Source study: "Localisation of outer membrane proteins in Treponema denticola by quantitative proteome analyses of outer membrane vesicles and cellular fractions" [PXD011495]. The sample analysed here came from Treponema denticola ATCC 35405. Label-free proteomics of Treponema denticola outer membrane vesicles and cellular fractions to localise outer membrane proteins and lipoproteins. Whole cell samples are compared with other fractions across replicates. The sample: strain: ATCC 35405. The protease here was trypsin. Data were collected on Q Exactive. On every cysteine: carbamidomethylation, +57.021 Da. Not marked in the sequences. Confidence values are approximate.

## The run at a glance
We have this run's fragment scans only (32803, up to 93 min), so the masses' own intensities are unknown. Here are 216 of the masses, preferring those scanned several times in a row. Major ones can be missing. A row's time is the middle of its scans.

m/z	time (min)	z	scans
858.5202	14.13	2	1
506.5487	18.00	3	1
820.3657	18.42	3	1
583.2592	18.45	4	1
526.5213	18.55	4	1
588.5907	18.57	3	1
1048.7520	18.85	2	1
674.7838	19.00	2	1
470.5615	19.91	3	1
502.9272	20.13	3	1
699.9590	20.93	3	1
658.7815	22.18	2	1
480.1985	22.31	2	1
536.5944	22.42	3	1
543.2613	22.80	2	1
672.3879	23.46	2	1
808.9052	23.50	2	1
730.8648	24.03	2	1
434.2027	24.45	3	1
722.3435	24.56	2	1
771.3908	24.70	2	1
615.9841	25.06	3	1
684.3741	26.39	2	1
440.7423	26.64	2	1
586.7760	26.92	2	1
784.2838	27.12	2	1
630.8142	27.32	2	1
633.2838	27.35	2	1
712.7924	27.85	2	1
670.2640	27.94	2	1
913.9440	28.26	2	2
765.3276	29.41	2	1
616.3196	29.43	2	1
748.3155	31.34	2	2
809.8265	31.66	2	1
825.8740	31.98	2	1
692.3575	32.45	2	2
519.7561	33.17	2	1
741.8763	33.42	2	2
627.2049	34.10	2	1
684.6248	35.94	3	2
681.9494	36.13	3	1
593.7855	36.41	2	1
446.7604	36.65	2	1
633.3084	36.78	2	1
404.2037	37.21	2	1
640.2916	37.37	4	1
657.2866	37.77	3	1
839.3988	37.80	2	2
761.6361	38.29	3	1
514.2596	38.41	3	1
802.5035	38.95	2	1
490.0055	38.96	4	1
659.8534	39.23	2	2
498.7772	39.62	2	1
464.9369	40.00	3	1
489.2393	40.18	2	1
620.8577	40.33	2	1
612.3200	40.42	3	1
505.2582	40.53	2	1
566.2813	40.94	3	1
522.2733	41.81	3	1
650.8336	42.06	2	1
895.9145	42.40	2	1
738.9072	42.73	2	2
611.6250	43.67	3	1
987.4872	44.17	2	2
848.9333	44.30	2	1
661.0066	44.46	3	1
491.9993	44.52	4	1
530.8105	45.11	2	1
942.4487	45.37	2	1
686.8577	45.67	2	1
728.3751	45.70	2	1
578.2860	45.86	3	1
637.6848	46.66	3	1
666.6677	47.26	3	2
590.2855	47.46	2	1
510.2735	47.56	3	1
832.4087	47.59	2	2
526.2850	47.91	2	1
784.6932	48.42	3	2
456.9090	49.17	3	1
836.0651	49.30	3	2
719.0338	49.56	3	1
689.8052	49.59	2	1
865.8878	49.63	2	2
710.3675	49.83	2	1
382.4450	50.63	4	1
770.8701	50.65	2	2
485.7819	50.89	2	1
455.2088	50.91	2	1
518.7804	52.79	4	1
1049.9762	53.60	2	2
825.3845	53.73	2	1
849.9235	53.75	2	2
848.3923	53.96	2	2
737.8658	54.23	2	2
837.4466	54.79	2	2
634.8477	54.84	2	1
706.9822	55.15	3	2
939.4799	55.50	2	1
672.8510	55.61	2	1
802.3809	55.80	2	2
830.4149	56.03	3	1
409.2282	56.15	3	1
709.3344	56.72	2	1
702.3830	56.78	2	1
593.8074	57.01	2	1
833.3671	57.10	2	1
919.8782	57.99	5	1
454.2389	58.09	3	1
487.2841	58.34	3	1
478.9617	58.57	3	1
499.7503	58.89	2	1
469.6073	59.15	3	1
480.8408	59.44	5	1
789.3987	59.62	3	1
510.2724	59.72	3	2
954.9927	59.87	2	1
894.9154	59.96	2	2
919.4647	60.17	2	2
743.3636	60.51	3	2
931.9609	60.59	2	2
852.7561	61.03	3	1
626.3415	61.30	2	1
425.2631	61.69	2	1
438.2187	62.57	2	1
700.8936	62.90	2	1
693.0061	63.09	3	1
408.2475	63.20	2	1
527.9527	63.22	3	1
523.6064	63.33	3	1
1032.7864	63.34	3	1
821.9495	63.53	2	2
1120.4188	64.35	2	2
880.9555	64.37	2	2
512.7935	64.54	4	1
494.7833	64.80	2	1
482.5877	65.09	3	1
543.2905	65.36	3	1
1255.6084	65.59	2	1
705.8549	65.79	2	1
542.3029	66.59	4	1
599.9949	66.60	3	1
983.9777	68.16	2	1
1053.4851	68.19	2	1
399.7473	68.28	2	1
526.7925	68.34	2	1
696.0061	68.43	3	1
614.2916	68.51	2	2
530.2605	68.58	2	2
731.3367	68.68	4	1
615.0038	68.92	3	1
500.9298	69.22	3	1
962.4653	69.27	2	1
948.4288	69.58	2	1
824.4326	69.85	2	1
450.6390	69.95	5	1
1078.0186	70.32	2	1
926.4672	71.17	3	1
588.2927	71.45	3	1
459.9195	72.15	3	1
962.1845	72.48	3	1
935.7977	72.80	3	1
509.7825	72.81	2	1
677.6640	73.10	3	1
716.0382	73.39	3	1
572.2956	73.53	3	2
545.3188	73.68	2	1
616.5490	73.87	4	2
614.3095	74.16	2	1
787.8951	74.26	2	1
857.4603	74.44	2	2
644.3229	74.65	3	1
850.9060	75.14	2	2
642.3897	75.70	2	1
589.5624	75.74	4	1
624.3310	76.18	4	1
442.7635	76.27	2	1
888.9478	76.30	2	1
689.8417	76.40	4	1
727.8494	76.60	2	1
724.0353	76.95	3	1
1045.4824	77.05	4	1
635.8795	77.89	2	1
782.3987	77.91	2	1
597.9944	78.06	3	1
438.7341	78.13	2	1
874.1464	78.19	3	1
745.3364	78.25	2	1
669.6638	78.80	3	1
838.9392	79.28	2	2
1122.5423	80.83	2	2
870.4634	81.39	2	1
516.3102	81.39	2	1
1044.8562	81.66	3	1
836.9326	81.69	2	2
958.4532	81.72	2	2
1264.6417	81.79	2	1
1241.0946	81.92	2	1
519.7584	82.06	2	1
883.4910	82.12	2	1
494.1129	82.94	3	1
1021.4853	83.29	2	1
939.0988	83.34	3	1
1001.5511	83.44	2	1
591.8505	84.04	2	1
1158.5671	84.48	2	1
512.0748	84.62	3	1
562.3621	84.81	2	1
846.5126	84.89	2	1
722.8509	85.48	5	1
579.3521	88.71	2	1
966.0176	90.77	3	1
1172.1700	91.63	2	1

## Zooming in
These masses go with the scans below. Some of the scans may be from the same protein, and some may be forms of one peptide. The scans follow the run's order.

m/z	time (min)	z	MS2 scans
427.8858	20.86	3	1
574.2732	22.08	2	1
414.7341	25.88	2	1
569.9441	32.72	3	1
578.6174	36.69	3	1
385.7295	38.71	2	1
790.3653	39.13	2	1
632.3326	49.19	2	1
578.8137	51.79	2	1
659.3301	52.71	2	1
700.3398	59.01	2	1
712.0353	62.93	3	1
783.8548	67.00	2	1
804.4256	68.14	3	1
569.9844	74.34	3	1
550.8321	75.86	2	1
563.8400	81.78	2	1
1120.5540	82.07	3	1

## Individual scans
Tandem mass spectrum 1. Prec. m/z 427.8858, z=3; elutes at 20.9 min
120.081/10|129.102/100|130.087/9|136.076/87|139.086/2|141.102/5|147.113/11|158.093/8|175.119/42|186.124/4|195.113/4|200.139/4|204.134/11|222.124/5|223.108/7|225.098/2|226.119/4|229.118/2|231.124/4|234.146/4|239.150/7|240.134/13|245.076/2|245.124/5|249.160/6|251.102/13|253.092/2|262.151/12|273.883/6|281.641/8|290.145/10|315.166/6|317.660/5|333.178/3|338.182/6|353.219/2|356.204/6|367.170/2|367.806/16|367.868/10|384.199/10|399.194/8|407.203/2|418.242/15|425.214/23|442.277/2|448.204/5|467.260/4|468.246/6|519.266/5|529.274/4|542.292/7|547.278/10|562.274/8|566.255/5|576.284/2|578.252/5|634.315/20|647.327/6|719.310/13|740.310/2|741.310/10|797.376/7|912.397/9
Match: QKIDYSEKDR, probability 0.99
Protein: Aminoglycoside phosphotransferase domain-containing protein (TDE_1098, Q73NQ4)
What each peak is: b2-H2O^2+ = 120.081, Imm-Y = 136.076, y1-NH3 = 158.093, y1 = 175.119, int(YS-CO) = 223.108, int(ID) = 229.118, b2-H2O = 239.150, b2-NH3 = 240.134, int(YS) = 251.102, y2 = 290.145, y5^2+ = 317.660, b3-NH3 = 353.219, y6^2+ = 399.194, y3 = 418.242, b4-H2O = 467.260, b4-NH3 = 468.246, y4-H2O = 529.274, y4 = 547.278, y5 = 634.315, y6 = 797.376, y7 = 912.397

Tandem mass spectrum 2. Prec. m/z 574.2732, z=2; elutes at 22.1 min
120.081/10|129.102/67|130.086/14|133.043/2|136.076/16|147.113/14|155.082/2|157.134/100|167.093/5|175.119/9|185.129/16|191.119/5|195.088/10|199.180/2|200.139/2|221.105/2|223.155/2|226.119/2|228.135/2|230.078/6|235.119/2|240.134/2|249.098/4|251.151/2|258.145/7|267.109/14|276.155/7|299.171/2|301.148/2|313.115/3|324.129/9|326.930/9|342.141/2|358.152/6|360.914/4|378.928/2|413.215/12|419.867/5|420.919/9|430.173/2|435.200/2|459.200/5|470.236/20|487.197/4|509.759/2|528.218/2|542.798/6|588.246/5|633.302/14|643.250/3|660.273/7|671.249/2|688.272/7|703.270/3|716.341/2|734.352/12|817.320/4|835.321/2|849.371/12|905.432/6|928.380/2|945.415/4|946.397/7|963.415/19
Match: AINDTYGHEK, probability 0.99
Protein: diguanylate cyclase (TDE_2726, Q73J50)
What each peak is: y1-H2O = 129.102, y1-NH3 = 130.086, Imm-Y = 136.076, y1 = 147.113, a2 = 157.134, int(GH-CO) = 167.093, b2 = 185.129, int(GH) = 195.088, int(IN-CO) = 200.139, int(IN) = 228.135, int(ND) = 230.078, int(HE-H2O) = 249.098, y2-H2O = 258.145, int(HE) = 267.109, y2 = 276.155, b3 = 299.171, int(GHE) = 324.129, int(YGH) = 358.152, y3 = 413.215, int(TYGH) = 459.200, y4 = 470.236, int(YGHE) = 487.197, y5 = 633.302, y6-H2O = 716.341, y6 = 734.352, y7 = 849.371, y8-H2O = 945.415, y8-NH3 = 946.397, y8 = 963.415

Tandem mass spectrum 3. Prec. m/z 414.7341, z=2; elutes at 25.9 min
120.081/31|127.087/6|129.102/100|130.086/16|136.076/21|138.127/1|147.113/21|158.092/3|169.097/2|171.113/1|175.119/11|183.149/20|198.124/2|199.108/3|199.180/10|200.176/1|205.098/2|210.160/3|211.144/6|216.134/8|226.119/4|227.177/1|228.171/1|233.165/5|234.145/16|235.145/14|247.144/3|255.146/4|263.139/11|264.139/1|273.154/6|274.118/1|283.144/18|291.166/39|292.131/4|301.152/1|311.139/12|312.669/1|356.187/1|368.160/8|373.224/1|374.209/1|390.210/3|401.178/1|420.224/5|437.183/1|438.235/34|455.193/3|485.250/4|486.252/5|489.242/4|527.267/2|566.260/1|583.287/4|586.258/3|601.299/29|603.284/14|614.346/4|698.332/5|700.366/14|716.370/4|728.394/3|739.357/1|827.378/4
Match: KVYFGSK, probability 0.99
Protein: Transcription elongation factor GreA (greA, Q73J81)
What each peak is: Imm-F = 120.081, y1-H2O = 129.102, y1-NH3 = 130.086, Imm-Y = 136.076, y1 = 147.113, a2 = 200.176, int(FG) = 205.098, b2-H2O = 210.160, b2-NH3 = 211.144, y2-H2O = 216.134, b2 = 228.171, y2 = 234.145, int(VY-CO) = 235.145, int(VY) = 263.139, y3-H2O = 273.154, int(FGS-H2O) = 274.118, int(YF-CO) = 283.144, y3 = 291.166, int(FGS) = 292.131, y5^2+ = 301.152, int(YF) = 311.139, int(YFG) = 368.160, b3-H2O = 373.224, b3-NH3 = 374.209, y4-H2O = 420.224, y4 = 438.235, int(YFGS) = 455.193, y5-H2O = 583.287, y5 = 601.299, y6 = 700.366

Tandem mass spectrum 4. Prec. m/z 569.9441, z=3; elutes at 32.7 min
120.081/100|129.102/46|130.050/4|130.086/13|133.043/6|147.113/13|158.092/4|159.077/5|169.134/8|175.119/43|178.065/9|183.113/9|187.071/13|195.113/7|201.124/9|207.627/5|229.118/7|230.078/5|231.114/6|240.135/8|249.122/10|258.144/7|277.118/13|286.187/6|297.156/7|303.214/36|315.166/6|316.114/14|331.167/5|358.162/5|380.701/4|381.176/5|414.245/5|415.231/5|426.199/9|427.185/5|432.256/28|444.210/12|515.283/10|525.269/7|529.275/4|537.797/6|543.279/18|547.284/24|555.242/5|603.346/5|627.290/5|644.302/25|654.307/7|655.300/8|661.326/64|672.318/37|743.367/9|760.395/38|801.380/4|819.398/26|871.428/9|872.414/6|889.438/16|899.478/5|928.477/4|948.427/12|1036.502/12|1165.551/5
Match: KGEEVEFEVNDEKR, probability 0.99
Protein: Transcription elongation factor GreA (greA, Q73J81)
What each peak is: Imm-F = 120.081, y1-NH3 = 158.092, int(GE-CO) = 159.077, y1 = 175.119, int(GE) = 187.071, int(EV-CO) = 201.124, y3-H2O^2+ = 207.627, int(EV) = 229.118, int(ND) = 230.078, int(EK-H2O) = 240.135, int(EF-CO) = 249.122, int(EK) = 258.144, int(EF) = 277.118, y2-NH3 = 286.187, b3-H2O = 297.156, y2 = 303.214, b3 = 315.166, int(GEE) = 316.114, y5^2+ = 331.167, int(EEV) = 358.162, y6^2+ = 380.701, y3-H2O = 414.245, y3-NH3 = 415.231, b4-H2O = 426.199, b4-NH3 = 427.185, y3 = 432.256, b4 = 444.210, a5 = 515.283, b5-H2O = 525.269, y4-H2O = 529.275, b5 = 543.279, y4 = 547.284, y5-NH3 = 644.302, b6-H2O = 654.307, b6-NH3 = 655.300, y5 = 661.326, b6 = 672.318, y6-NH3 = 743.367, y6 = 760.395, b7-H2O = 801.380, y7-H2O = 871.428, y7-NH3 = 872.414, y7 = 889.438, b8 = 948.427, y8 = 1036.502, y9 = 1165.551

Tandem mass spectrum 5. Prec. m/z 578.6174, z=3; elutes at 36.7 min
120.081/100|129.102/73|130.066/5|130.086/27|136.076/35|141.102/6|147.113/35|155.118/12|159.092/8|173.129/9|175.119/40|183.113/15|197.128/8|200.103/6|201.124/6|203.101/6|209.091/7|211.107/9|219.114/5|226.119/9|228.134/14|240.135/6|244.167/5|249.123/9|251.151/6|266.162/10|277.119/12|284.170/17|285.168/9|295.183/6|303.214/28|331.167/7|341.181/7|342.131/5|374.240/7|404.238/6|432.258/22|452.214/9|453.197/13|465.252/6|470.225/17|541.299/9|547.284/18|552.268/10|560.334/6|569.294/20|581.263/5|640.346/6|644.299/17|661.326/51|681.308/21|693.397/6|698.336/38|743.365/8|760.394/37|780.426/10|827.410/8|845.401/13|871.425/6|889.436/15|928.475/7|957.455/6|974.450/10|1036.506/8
Compared with scan 4, the neutral mass is about 26.02 Da heavier. Recurring here: that scan's y2, y3, y4, y5, y5^2+, y6, y7 and y8. Shifted by that mass: that scan's b3 to 341.181, b4 to 470.225, b5 to 569.294, b6 to 698.336, b8 to 974.450.
Match: (+26)-KGEEVEFEVNDEKR, probability 0.85
Protein: Transcription elongation factor GreA (greA, Q73J81)
What each peak is: Imm-F = 120.081, b1 = 155.118, y1 = 175.119, int(EF-CO) = 249.123, int(EF) = 277.119, y2 = 303.214, y5^2+ = 331.167, b3 = 341.181, y3 = 432.258, b4-H2O = 452.214, b4-NH3 = 453.197, b4 = 470.225, a5 = 541.299, y4 = 547.284, b5-NH3 = 552.268, b5 = 569.294, y5-NH3 = 644.299, y5 = 661.326, b6-NH3 = 681.308, b6 = 698.336, y6-NH3 = 743.365, y6 = 760.394, b7 = 845.401, y7-H2O = 871.425, y7 = 889.436, b8 = 974.450, y8 = 1036.506

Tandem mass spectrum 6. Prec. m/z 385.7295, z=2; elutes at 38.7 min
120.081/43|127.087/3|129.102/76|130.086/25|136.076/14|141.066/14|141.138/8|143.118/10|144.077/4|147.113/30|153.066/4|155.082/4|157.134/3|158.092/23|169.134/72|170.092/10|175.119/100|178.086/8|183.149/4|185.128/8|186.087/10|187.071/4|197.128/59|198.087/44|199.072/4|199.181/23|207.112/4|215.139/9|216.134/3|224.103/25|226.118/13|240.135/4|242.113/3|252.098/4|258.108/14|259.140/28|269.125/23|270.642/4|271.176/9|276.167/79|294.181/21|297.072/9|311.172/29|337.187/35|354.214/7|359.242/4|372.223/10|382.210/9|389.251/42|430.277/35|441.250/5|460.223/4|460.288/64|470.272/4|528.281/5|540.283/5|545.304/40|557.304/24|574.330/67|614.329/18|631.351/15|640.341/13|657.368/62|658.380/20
Match: (+26)-LGNALTR, probability 0.85
Protein: Transcription elongation factor GreA (greA, Q73J81)
What each peak is: int(AL-CO) = 157.134, y1-NH3 = 158.092, a2 = 169.134, y1 = 175.119, int(AL) = 185.128, int(NA) = 186.087, b2 = 197.128, int(LT) = 215.139, y2-NH3 = 259.140, y2 = 276.167, b3 = 311.172, a4 = 354.214, y3-NH3 = 372.223, b4 = 382.210, y3 = 389.251, y4 = 460.288, y5-NH3 = 557.304, y5 = 574.330, y6-NH3 = 614.329, y6 = 631.351

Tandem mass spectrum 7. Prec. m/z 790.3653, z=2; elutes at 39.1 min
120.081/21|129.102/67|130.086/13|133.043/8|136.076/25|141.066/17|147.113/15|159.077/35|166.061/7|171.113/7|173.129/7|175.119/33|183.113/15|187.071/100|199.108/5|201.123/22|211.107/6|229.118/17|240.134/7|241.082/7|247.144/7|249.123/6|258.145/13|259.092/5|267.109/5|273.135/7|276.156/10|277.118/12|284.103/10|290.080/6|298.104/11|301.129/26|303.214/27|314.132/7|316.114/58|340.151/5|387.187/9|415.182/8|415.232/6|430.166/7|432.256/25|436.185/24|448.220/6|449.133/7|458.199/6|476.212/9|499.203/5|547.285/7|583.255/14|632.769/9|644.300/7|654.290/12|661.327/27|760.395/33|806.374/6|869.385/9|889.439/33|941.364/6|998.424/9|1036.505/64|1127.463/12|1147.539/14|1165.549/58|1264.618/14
Against scan 4, this peptide measures about 128.09 Da lighter. Recurring here: that scan's y2, y3, y4, y5, y6, y7, y8 and y9. Moved by the same mass: scan 4's b3 to 187.071 (b2 here), b4 to 316.114 (b3 here), b5 to 415.182 (b4 here).
Match: GEEVEFEVNDEKR, probability 0.99
Protein: Transcription elongation factor GreA (greA, Q73J81)
What each peak is: Imm-F = 120.081, a2 = 159.077, y1 = 175.119, b2 = 187.071, int(EV-CO) = 201.123, int(EV-H2O) = 211.107, int(EV) = 229.118, int(EK-H2O) = 240.134, int(EE-H2O) = 241.082, int(EF-CO) = 249.123, int(EK) = 258.145, int(EE) = 259.092, int(EF) = 277.118, b3-H2O = 298.104, y2 = 303.214, b3 = 316.114, a4 = 387.187, b4 = 415.182, y3-NH3 = 415.232, y3 = 432.256, y4 = 547.285, y5-NH3 = 644.300, y5 = 661.327, y6 = 760.395, y7 = 889.439, y8 = 1036.505, y9-H2O = 1147.539, y9 = 1165.549, y10 = 1264.618

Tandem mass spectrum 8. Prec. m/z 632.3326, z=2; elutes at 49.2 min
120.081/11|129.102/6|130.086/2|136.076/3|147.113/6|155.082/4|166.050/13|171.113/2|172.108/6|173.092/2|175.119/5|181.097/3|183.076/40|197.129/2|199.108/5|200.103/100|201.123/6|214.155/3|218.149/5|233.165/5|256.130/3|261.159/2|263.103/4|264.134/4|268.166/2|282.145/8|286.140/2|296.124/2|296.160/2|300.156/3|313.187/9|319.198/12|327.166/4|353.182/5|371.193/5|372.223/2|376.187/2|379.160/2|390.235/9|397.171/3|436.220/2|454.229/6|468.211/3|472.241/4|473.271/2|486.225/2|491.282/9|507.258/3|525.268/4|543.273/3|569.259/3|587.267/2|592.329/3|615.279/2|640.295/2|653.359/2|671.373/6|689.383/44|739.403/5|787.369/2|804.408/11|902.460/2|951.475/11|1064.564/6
Match: AQIFDPTTATAK, probability 0.99
Protein: Transcription elongation factor GreA (greA, Q73J81)
What each peak is: Imm-F = 120.081, y1-H2O = 129.102, y1-NH3 = 130.086, y1 = 147.113, int(TA-H2O) = 155.082, int(PT-CO) = 171.113, a2 = 172.108, int(TA) = 173.092, int(PT-H2O) = 181.097, b2-NH3 = 183.076, int(PT) = 199.108, b2 = 200.103, y2-NH3 = 201.123, y2 = 218.149, int(IF-CO) = 233.165, int(IF) = 261.159, int(FD) = 263.103, int(PTT-H2O) = 282.145, b3-NH3 = 296.160, int(PTT) = 300.156, b3 = 313.187, y3 = 319.198, int(PTTA) = 371.193, y4-H2O = 372.223, int(IFD) = 376.187, y4 = 390.235, int(PTTAT) = 472.241, y5-H2O = 473.271, y5 = 491.282, int(PTTATA) = 543.273, y6 = 592.329, y7-H2O = 671.373, y7 = 689.383, y8 = 804.408, y9 = 951.475, y10 = 1064.564

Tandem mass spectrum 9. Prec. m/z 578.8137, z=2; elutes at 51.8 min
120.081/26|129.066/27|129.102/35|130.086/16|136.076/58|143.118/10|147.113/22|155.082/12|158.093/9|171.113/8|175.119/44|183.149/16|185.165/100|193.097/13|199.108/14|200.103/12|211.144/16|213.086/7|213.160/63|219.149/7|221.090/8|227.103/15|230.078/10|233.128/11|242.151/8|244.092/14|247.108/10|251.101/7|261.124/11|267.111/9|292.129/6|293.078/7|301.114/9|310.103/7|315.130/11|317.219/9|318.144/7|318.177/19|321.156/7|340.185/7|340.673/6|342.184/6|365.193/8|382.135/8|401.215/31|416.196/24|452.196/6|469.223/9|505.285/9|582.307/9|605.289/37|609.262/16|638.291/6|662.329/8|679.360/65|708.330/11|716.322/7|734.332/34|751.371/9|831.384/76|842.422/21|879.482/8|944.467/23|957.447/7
Match: VILSEVDPER, probability 0.90
Protein: Sorbitol dehydrogenase, putative (TDE_0075, Q73RL3)
What each peak is: y1-NH3 = 158.093, y1 = 175.119, a2 = 185.165, b2 = 213.160, y3 = 401.215, y7^2+ = 416.196, y7 = 831.384, y8 = 944.467

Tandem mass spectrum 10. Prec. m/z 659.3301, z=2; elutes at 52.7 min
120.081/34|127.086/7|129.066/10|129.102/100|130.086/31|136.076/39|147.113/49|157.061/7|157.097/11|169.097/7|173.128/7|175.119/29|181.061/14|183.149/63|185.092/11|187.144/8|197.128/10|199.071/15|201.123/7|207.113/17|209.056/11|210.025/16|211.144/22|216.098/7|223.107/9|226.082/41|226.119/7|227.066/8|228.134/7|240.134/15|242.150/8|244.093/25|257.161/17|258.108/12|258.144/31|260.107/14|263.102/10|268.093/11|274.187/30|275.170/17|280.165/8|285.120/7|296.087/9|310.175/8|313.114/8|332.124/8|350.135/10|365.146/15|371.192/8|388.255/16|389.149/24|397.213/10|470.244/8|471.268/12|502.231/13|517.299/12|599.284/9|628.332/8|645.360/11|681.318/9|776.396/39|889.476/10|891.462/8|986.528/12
Match: ENSPIMQELQK selected as M+1, probability 0.99
Protein: diguanylate cyclase (TDE_2726, Q73J50)
What each peak is: y1-H2O = 129.102, y1-NH3 = 130.086, y1 = 147.113, a2 = 216.098, b2-H2O = 226.082, b2-NH3 = 227.066, b2 = 244.093, y2-H2O = 257.161, y2-NH3 = 258.144, y2 = 275.170, b3-H2O = 313.114, int(QEL) = 371.192, y3 = 388.255, int(MQE) = 389.149, int(PIMQ) = 470.244, int(IMQE) = 502.231, y4 = 517.299, int(PIMQE) = 599.284, y5-NH3 = 628.332, y5 = 645.360, y6 = 776.396, y7 = 889.476, y8 = 986.528

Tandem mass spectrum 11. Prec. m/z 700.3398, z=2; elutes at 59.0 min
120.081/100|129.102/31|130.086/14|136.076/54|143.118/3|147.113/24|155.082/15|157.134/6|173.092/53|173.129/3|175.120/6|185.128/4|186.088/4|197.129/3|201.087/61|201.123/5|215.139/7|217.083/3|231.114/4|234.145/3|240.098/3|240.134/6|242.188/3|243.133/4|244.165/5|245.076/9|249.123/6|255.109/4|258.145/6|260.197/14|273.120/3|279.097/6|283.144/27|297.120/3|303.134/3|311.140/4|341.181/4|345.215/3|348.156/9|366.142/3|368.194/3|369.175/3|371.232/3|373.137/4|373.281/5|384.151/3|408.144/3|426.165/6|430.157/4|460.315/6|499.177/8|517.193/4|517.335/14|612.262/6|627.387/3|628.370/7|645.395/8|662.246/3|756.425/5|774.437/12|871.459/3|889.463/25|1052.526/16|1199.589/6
Match: AEFYDEQGSILK, probability 0.99
Protein: Uncharacterized protein TP-0789 domain-containing protein (TDE_2009, Q73L56)
What each peak is: Imm-F = 120.081, y1-H2O = 129.102, y1-NH3 = 130.086, Imm-Y = 136.076, y1 = 147.113, a2 = 173.092, int(SI-CO) = 173.129, int(QG) = 186.088, b2 = 201.087, int(SI) = 201.123, int(DE-CO) = 217.083, int(GSI-H2O) = 240.134, y2-H2O = 242.188, int(DE) = 245.076, int(QGS-H2O) = 255.109, int(GSI) = 258.145, y2 = 260.197, int(QGS) = 273.120, int(YD) = 279.097, int(FY-CO) = 283.144, int(FY) = 311.140, b3 = 348.156, int(DEQ) = 373.137, y3 = 373.281, int(FYD) = 426.165, int(DEQG) = 430.157, y4 = 460.315, y5 = 517.335, y6-H2O = 627.387, y6-NH3 = 628.370, y6 = 645.395, y7-H2O = 756.425, y7 = 774.437, y8-H2O = 871.459, y8 = 889.463, y9 = 1052.526, y10 = 1199.589

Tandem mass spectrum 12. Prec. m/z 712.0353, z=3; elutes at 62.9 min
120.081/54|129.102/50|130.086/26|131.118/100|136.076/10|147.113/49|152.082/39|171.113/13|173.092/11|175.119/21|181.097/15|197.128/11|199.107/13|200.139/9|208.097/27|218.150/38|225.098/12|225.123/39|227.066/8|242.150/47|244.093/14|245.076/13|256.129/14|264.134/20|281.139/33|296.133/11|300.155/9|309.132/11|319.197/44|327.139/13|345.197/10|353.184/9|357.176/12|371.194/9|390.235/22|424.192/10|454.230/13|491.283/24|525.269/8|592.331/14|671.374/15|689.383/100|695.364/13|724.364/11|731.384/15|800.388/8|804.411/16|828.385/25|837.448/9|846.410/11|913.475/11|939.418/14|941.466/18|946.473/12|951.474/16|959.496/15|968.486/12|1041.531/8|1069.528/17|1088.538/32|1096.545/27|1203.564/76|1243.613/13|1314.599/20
Match: LQDELDRAQIFDPTTATAK selected as M+1, probability 0.99
Protein: Transcription elongation factor GreA (greA, Q73J81)
What each peak is: Imm-F = 120.081, y1-H2O = 129.102, y1-NH3 = 130.086, y1 = 147.113, int(PT-CO) = 171.113, int(TA) = 173.092, int(PT-H2O) = 181.097, int(PT) = 199.107, y2-H2O = 200.139, y2 = 218.150, b2-NH3 = 225.123, int(DE-H2O) = 227.066, b2 = 242.150, int(QD) = 244.093, int(DE) = 245.076, int(PTT) = 300.155, y3 = 319.197, y7^2+ = 345.197, b3 = 357.176, int(PTTA) = 371.194, y4 = 390.235, y5 = 491.283, y6 = 592.331, y7-H2O = 671.374, y7 = 689.383, y8 = 804.411, a8 = 913.475, b8 = 941.466, y17^2+ = 946.473, y9 = 951.474, a9 = 1041.531, b9 = 1069.528

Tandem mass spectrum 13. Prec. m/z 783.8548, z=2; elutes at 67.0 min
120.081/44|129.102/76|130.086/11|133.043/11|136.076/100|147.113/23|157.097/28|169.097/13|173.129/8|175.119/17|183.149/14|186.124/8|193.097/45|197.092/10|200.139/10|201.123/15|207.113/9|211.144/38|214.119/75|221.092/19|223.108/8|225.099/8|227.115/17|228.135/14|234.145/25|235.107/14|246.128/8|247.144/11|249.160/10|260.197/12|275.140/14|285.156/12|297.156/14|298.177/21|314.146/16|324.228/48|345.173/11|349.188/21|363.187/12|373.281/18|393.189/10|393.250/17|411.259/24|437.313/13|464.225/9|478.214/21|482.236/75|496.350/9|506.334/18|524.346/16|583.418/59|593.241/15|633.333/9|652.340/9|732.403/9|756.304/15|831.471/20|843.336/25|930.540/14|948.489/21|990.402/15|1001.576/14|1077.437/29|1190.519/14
Match: GVGYLSFSYDDESK, probability 0.99
Protein: Uncharacterized protein TP-0789 domain-containing protein (TDE_2009, Q73L56)
What each peak is: Imm-F = 120.081, a2 = 129.102, y1-NH3 = 130.086, Imm-Y = 136.076, y1 = 147.113, b2 = 157.097, a3 = 186.124, b3 = 214.119, y2 = 234.145, y3-H2O = 345.173, y3 = 363.187, y4 = 478.214, y5 = 593.241, y6 = 756.304, y7 = 843.336, y8 = 990.402, y9 = 1077.437, y10 = 1190.519

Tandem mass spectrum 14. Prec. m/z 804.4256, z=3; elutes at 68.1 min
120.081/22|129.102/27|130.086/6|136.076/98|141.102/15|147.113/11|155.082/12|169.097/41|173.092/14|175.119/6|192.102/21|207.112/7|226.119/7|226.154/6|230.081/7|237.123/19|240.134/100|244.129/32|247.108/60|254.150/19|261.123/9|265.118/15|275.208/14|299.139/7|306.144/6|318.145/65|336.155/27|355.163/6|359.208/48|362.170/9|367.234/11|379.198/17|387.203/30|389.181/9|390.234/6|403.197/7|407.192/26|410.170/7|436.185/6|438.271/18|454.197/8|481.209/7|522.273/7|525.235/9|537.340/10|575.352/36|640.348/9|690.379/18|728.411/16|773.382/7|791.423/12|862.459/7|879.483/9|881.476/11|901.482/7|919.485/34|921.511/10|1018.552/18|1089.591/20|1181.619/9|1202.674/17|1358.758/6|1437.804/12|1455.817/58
Match: no peptide assigned

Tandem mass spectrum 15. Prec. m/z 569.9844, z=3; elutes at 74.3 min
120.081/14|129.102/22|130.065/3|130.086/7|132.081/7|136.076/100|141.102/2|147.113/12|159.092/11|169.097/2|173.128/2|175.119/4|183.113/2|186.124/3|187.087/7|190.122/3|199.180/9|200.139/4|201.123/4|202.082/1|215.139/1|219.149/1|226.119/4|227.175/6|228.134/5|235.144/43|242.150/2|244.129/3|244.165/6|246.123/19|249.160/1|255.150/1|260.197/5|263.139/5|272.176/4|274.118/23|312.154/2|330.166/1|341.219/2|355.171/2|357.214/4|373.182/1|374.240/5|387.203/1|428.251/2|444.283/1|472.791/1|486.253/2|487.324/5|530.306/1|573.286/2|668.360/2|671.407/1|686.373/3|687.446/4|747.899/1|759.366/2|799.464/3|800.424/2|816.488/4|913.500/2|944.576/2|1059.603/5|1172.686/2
Match: YVSWIDKESLLNIK, probability 0.99
Protein: Uncharacterized protein TP-0789 domain-containing protein (TDE_2009, Q73L56)
What each peak is: y1-H2O = 129.102, y1-NH3 = 130.086, Imm-Y = 136.076, y1 = 147.113, Imm-W = 159.092, int(SL-CO) = 173.128, int(SL-H2O) = 183.113, int(LL-CO) = 199.180, int(LN-CO) = 200.139, int(SL) = 201.123, int(LL) = 227.175, int(LN) = 228.134, a2 = 235.144, int(DK) = 244.129, y4^2+ = 244.165, int(SW-CO) = 246.123, y2 = 260.197, b2 = 263.139, int(SW) = 274.118, int(ESL-H2O) = 312.154, int(ESL) = 330.166, int(LLN) = 341.219, y3-NH3 = 357.214, y3 = 374.240, int(SWI) = 387.203, int(SLLN) = 428.251, y8^2+ = 472.791, int(IDKE) = 486.253, y4 = 487.324, y9^2+ = 530.306, y6 = 687.446, y7 = 816.488, y8 = 944.576, y9 = 1059.603, y10 = 1172.686

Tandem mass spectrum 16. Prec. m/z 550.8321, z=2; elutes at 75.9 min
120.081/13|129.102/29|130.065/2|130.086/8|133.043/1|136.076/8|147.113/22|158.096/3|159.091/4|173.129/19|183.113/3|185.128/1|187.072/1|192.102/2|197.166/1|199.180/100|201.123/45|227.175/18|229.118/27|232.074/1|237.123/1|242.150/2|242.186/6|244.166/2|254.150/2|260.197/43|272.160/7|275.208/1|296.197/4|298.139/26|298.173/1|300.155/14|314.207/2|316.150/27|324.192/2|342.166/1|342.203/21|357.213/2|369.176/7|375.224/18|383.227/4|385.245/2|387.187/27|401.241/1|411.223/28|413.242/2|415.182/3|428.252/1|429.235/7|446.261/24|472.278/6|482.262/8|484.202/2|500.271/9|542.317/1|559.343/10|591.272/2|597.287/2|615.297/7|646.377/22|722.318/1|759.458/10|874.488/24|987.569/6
Match: IIDISIADLK, probability 0.99
Protein: Transcription elongation factor GreA (greA, Q73J81)
What each peak is: y1-H2O = 129.102, y1-NH3 = 130.086, y1 = 147.113, int(IS-CO) = 173.129, int(IS-H2O) = 183.113, int(IA) = 185.128, int(AD) = 187.072, a2 = 199.180, int(IS) = 201.123, b2 = 227.175, int(ID) = 229.118, y2-H2O = 242.186, int(SIA-H2O) = 254.150, y2 = 260.197, int(SIA) = 272.160, int(DIS-H2O) = 298.139, int(IAD) = 300.155, a3 = 314.207, int(DIS) = 316.150, b3-H2O = 324.192, b3 = 342.203, y3-H2O = 357.213, y3 = 375.224, int(ISIA) = 385.245, int(SIAD) = 387.187, int(IADL) = 413.242, y4-H2O = 428.252, y4-NH3 = 429.235, y4 = 446.261, b5 = 542.317, y5 = 559.343, y6 = 646.377, y7 = 759.458, y8 = 874.488, y9 = 987.569

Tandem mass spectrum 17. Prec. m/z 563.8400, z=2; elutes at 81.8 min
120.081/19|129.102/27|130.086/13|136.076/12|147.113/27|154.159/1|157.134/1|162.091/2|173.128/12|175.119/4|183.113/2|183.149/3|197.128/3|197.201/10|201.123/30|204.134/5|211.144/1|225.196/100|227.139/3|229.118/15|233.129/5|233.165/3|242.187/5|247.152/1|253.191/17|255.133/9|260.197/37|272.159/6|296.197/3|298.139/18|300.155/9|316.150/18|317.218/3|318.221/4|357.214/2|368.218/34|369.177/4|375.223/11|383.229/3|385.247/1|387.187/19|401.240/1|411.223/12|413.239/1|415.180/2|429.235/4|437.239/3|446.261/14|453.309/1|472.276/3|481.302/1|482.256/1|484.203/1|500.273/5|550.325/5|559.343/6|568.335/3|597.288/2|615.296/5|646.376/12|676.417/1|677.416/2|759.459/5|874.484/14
Compared with scan 16, this peptide measures about 26.02 Da heavier. Shared peaks include scan 16's y1, y2, y3, y4, y5, y6, y7 and y8. Moved by the same mass: scan 16's b2 to 253.191, b3 to 368.218, b5 to 568.335.
Match: (+26)-IIDISIADLK, probability 0.90
Protein: Transcription elongation factor GreA (greA, Q73J81)
What each peak is: y1-H2O = 129.102, y1-NH3 = 130.086, y1 = 147.113, int(IS-CO) = 173.128, int(IS-H2O) = 183.113, int(IS) = 201.123, a2 = 225.196, int(ID) = 229.118, y2-H2O = 242.187, b2 = 253.191, y2 = 260.197, int(SIA) = 272.159, int(DIS-H2O) = 298.139, int(IAD) = 300.155, int(DIS) = 316.150, y3-H2O = 357.214, b3 = 368.218, y3 = 375.223, int(ISIA) = 385.247, int(SIAD) = 387.187, int(IADL) = 413.239, y4-NH3 = 429.235, y4 = 446.261, a4 = 453.309, b4 = 481.302, b5-H2O = 550.325, y5 = 559.343, b5 = 568.335, y6 = 646.376, y7 = 759.459, y8 = 874.484

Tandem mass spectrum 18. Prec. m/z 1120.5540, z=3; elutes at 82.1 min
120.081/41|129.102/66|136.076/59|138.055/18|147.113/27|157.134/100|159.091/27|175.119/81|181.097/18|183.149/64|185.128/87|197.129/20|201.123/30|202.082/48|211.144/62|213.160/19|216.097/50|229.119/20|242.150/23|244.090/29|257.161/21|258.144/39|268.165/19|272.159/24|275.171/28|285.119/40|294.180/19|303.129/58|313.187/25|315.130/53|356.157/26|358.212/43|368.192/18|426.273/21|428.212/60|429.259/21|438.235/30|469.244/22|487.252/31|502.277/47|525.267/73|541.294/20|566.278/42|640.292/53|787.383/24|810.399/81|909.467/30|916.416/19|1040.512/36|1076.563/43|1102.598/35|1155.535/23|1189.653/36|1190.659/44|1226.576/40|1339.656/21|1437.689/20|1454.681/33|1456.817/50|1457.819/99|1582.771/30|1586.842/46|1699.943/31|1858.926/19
Match: ALSNTPLFAGWDEVYLKDIADMVGIDSYQK, probability 0.99
Protein: diguanylate cyclase (TDE_2726, Q73J50)
What each peak is: Imm-F = 120.081, y1-H2O = 129.102, Imm-Y = 136.076, y1 = 147.113, a2 = 157.134, Imm-W = 159.091, b2 = 185.128, y2-H2O = 257.161, y2-NH3 = 258.144, b3 = 272.159, y2 = 275.171, int(SNT-H2O) = 285.119, int(SNT) = 303.129, int(PLF) = 358.212, b4-H2O = 368.192, y3 = 438.235, b5-H2O = 469.244, b5 = 487.252, y4 = 525.267, y5 = 640.292, y7 = 810.399, y8 = 909.467, y9 = 1040.512, y10 = 1155.535, y11 = 1226.576, y12 = 1339.656, y13 = 1454.681, y14 = 1582.771, y16 = 1858.926

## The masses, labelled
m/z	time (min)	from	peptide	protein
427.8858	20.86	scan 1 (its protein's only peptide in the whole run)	QKIDYSEKDR	Aminoglycoside phosphotransferase domain-containing protein (Q73NQ4) (rests on one peptide)
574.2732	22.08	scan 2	AINDTYGHEK	diguanylate cyclase (Q73J50)
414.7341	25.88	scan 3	KVYFGSK	greA
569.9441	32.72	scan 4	KGEEVEFEVNDEKR	greA
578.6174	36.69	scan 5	(+26)-KGEEVEFEVNDEKR	greA
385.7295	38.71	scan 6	(+26)-LGNALTR	greA
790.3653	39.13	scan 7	GEEVEFEVNDEKR	greA
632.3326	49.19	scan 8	AQIFDPTTATAK	greA
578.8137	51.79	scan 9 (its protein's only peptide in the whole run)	VILSEVDPER	Sorbitol dehydrogenase, putative (Q73RL3) (rests on one peptide)
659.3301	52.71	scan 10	ENSPIMQELQK selected as M+1	diguanylate cyclase (Q73J50)
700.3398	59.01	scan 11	AEFYDEQGSILK	Uncharacterized protein TP-0789 domain-containing protein (Q73L56)
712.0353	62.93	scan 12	LQDELDRAQIFDPTTATAK selected as M+1	greA
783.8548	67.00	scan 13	GVGYLSFSYDDESK	Uncharacterized protein TP-0789 domain-containing protein (Q73L56)
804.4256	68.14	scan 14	unassigned	-
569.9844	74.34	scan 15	YVSWIDKESLLNIK	Uncharacterized protein TP-0789 domain-containing protein (Q73L56)
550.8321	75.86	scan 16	IIDISIADLK	greA
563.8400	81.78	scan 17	(+26)-IIDISIADLK	greA
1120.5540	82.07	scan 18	ALSNTPLFAGWDEVYLKDIADMVGIDSYQK	diguanylate cyclase (Q73J50)

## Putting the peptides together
- Scans 2, 10 and 18: 3 peptides of diguanylate cyclase (TDE_2726, Q73J50). These scans cover residues 10-39, 149-159 and 199-208 of its 322 residues.
- Scans 3, 4, 5, 6, 7, 8, 12, 16 and 17: 7 peptides of Transcription elongation factor GreA (greA, Q73J81). These scans cover residues 799-831, 875-888 and 892-901 of its 901 residues.
- Scans 11, 13 and 15: 3 peptides of Uncharacterized protein TP-0789 domain-containing protein (TDE_2009, Q73L56). These scans cover residues 89-102 and 177-202 of its 261 residues.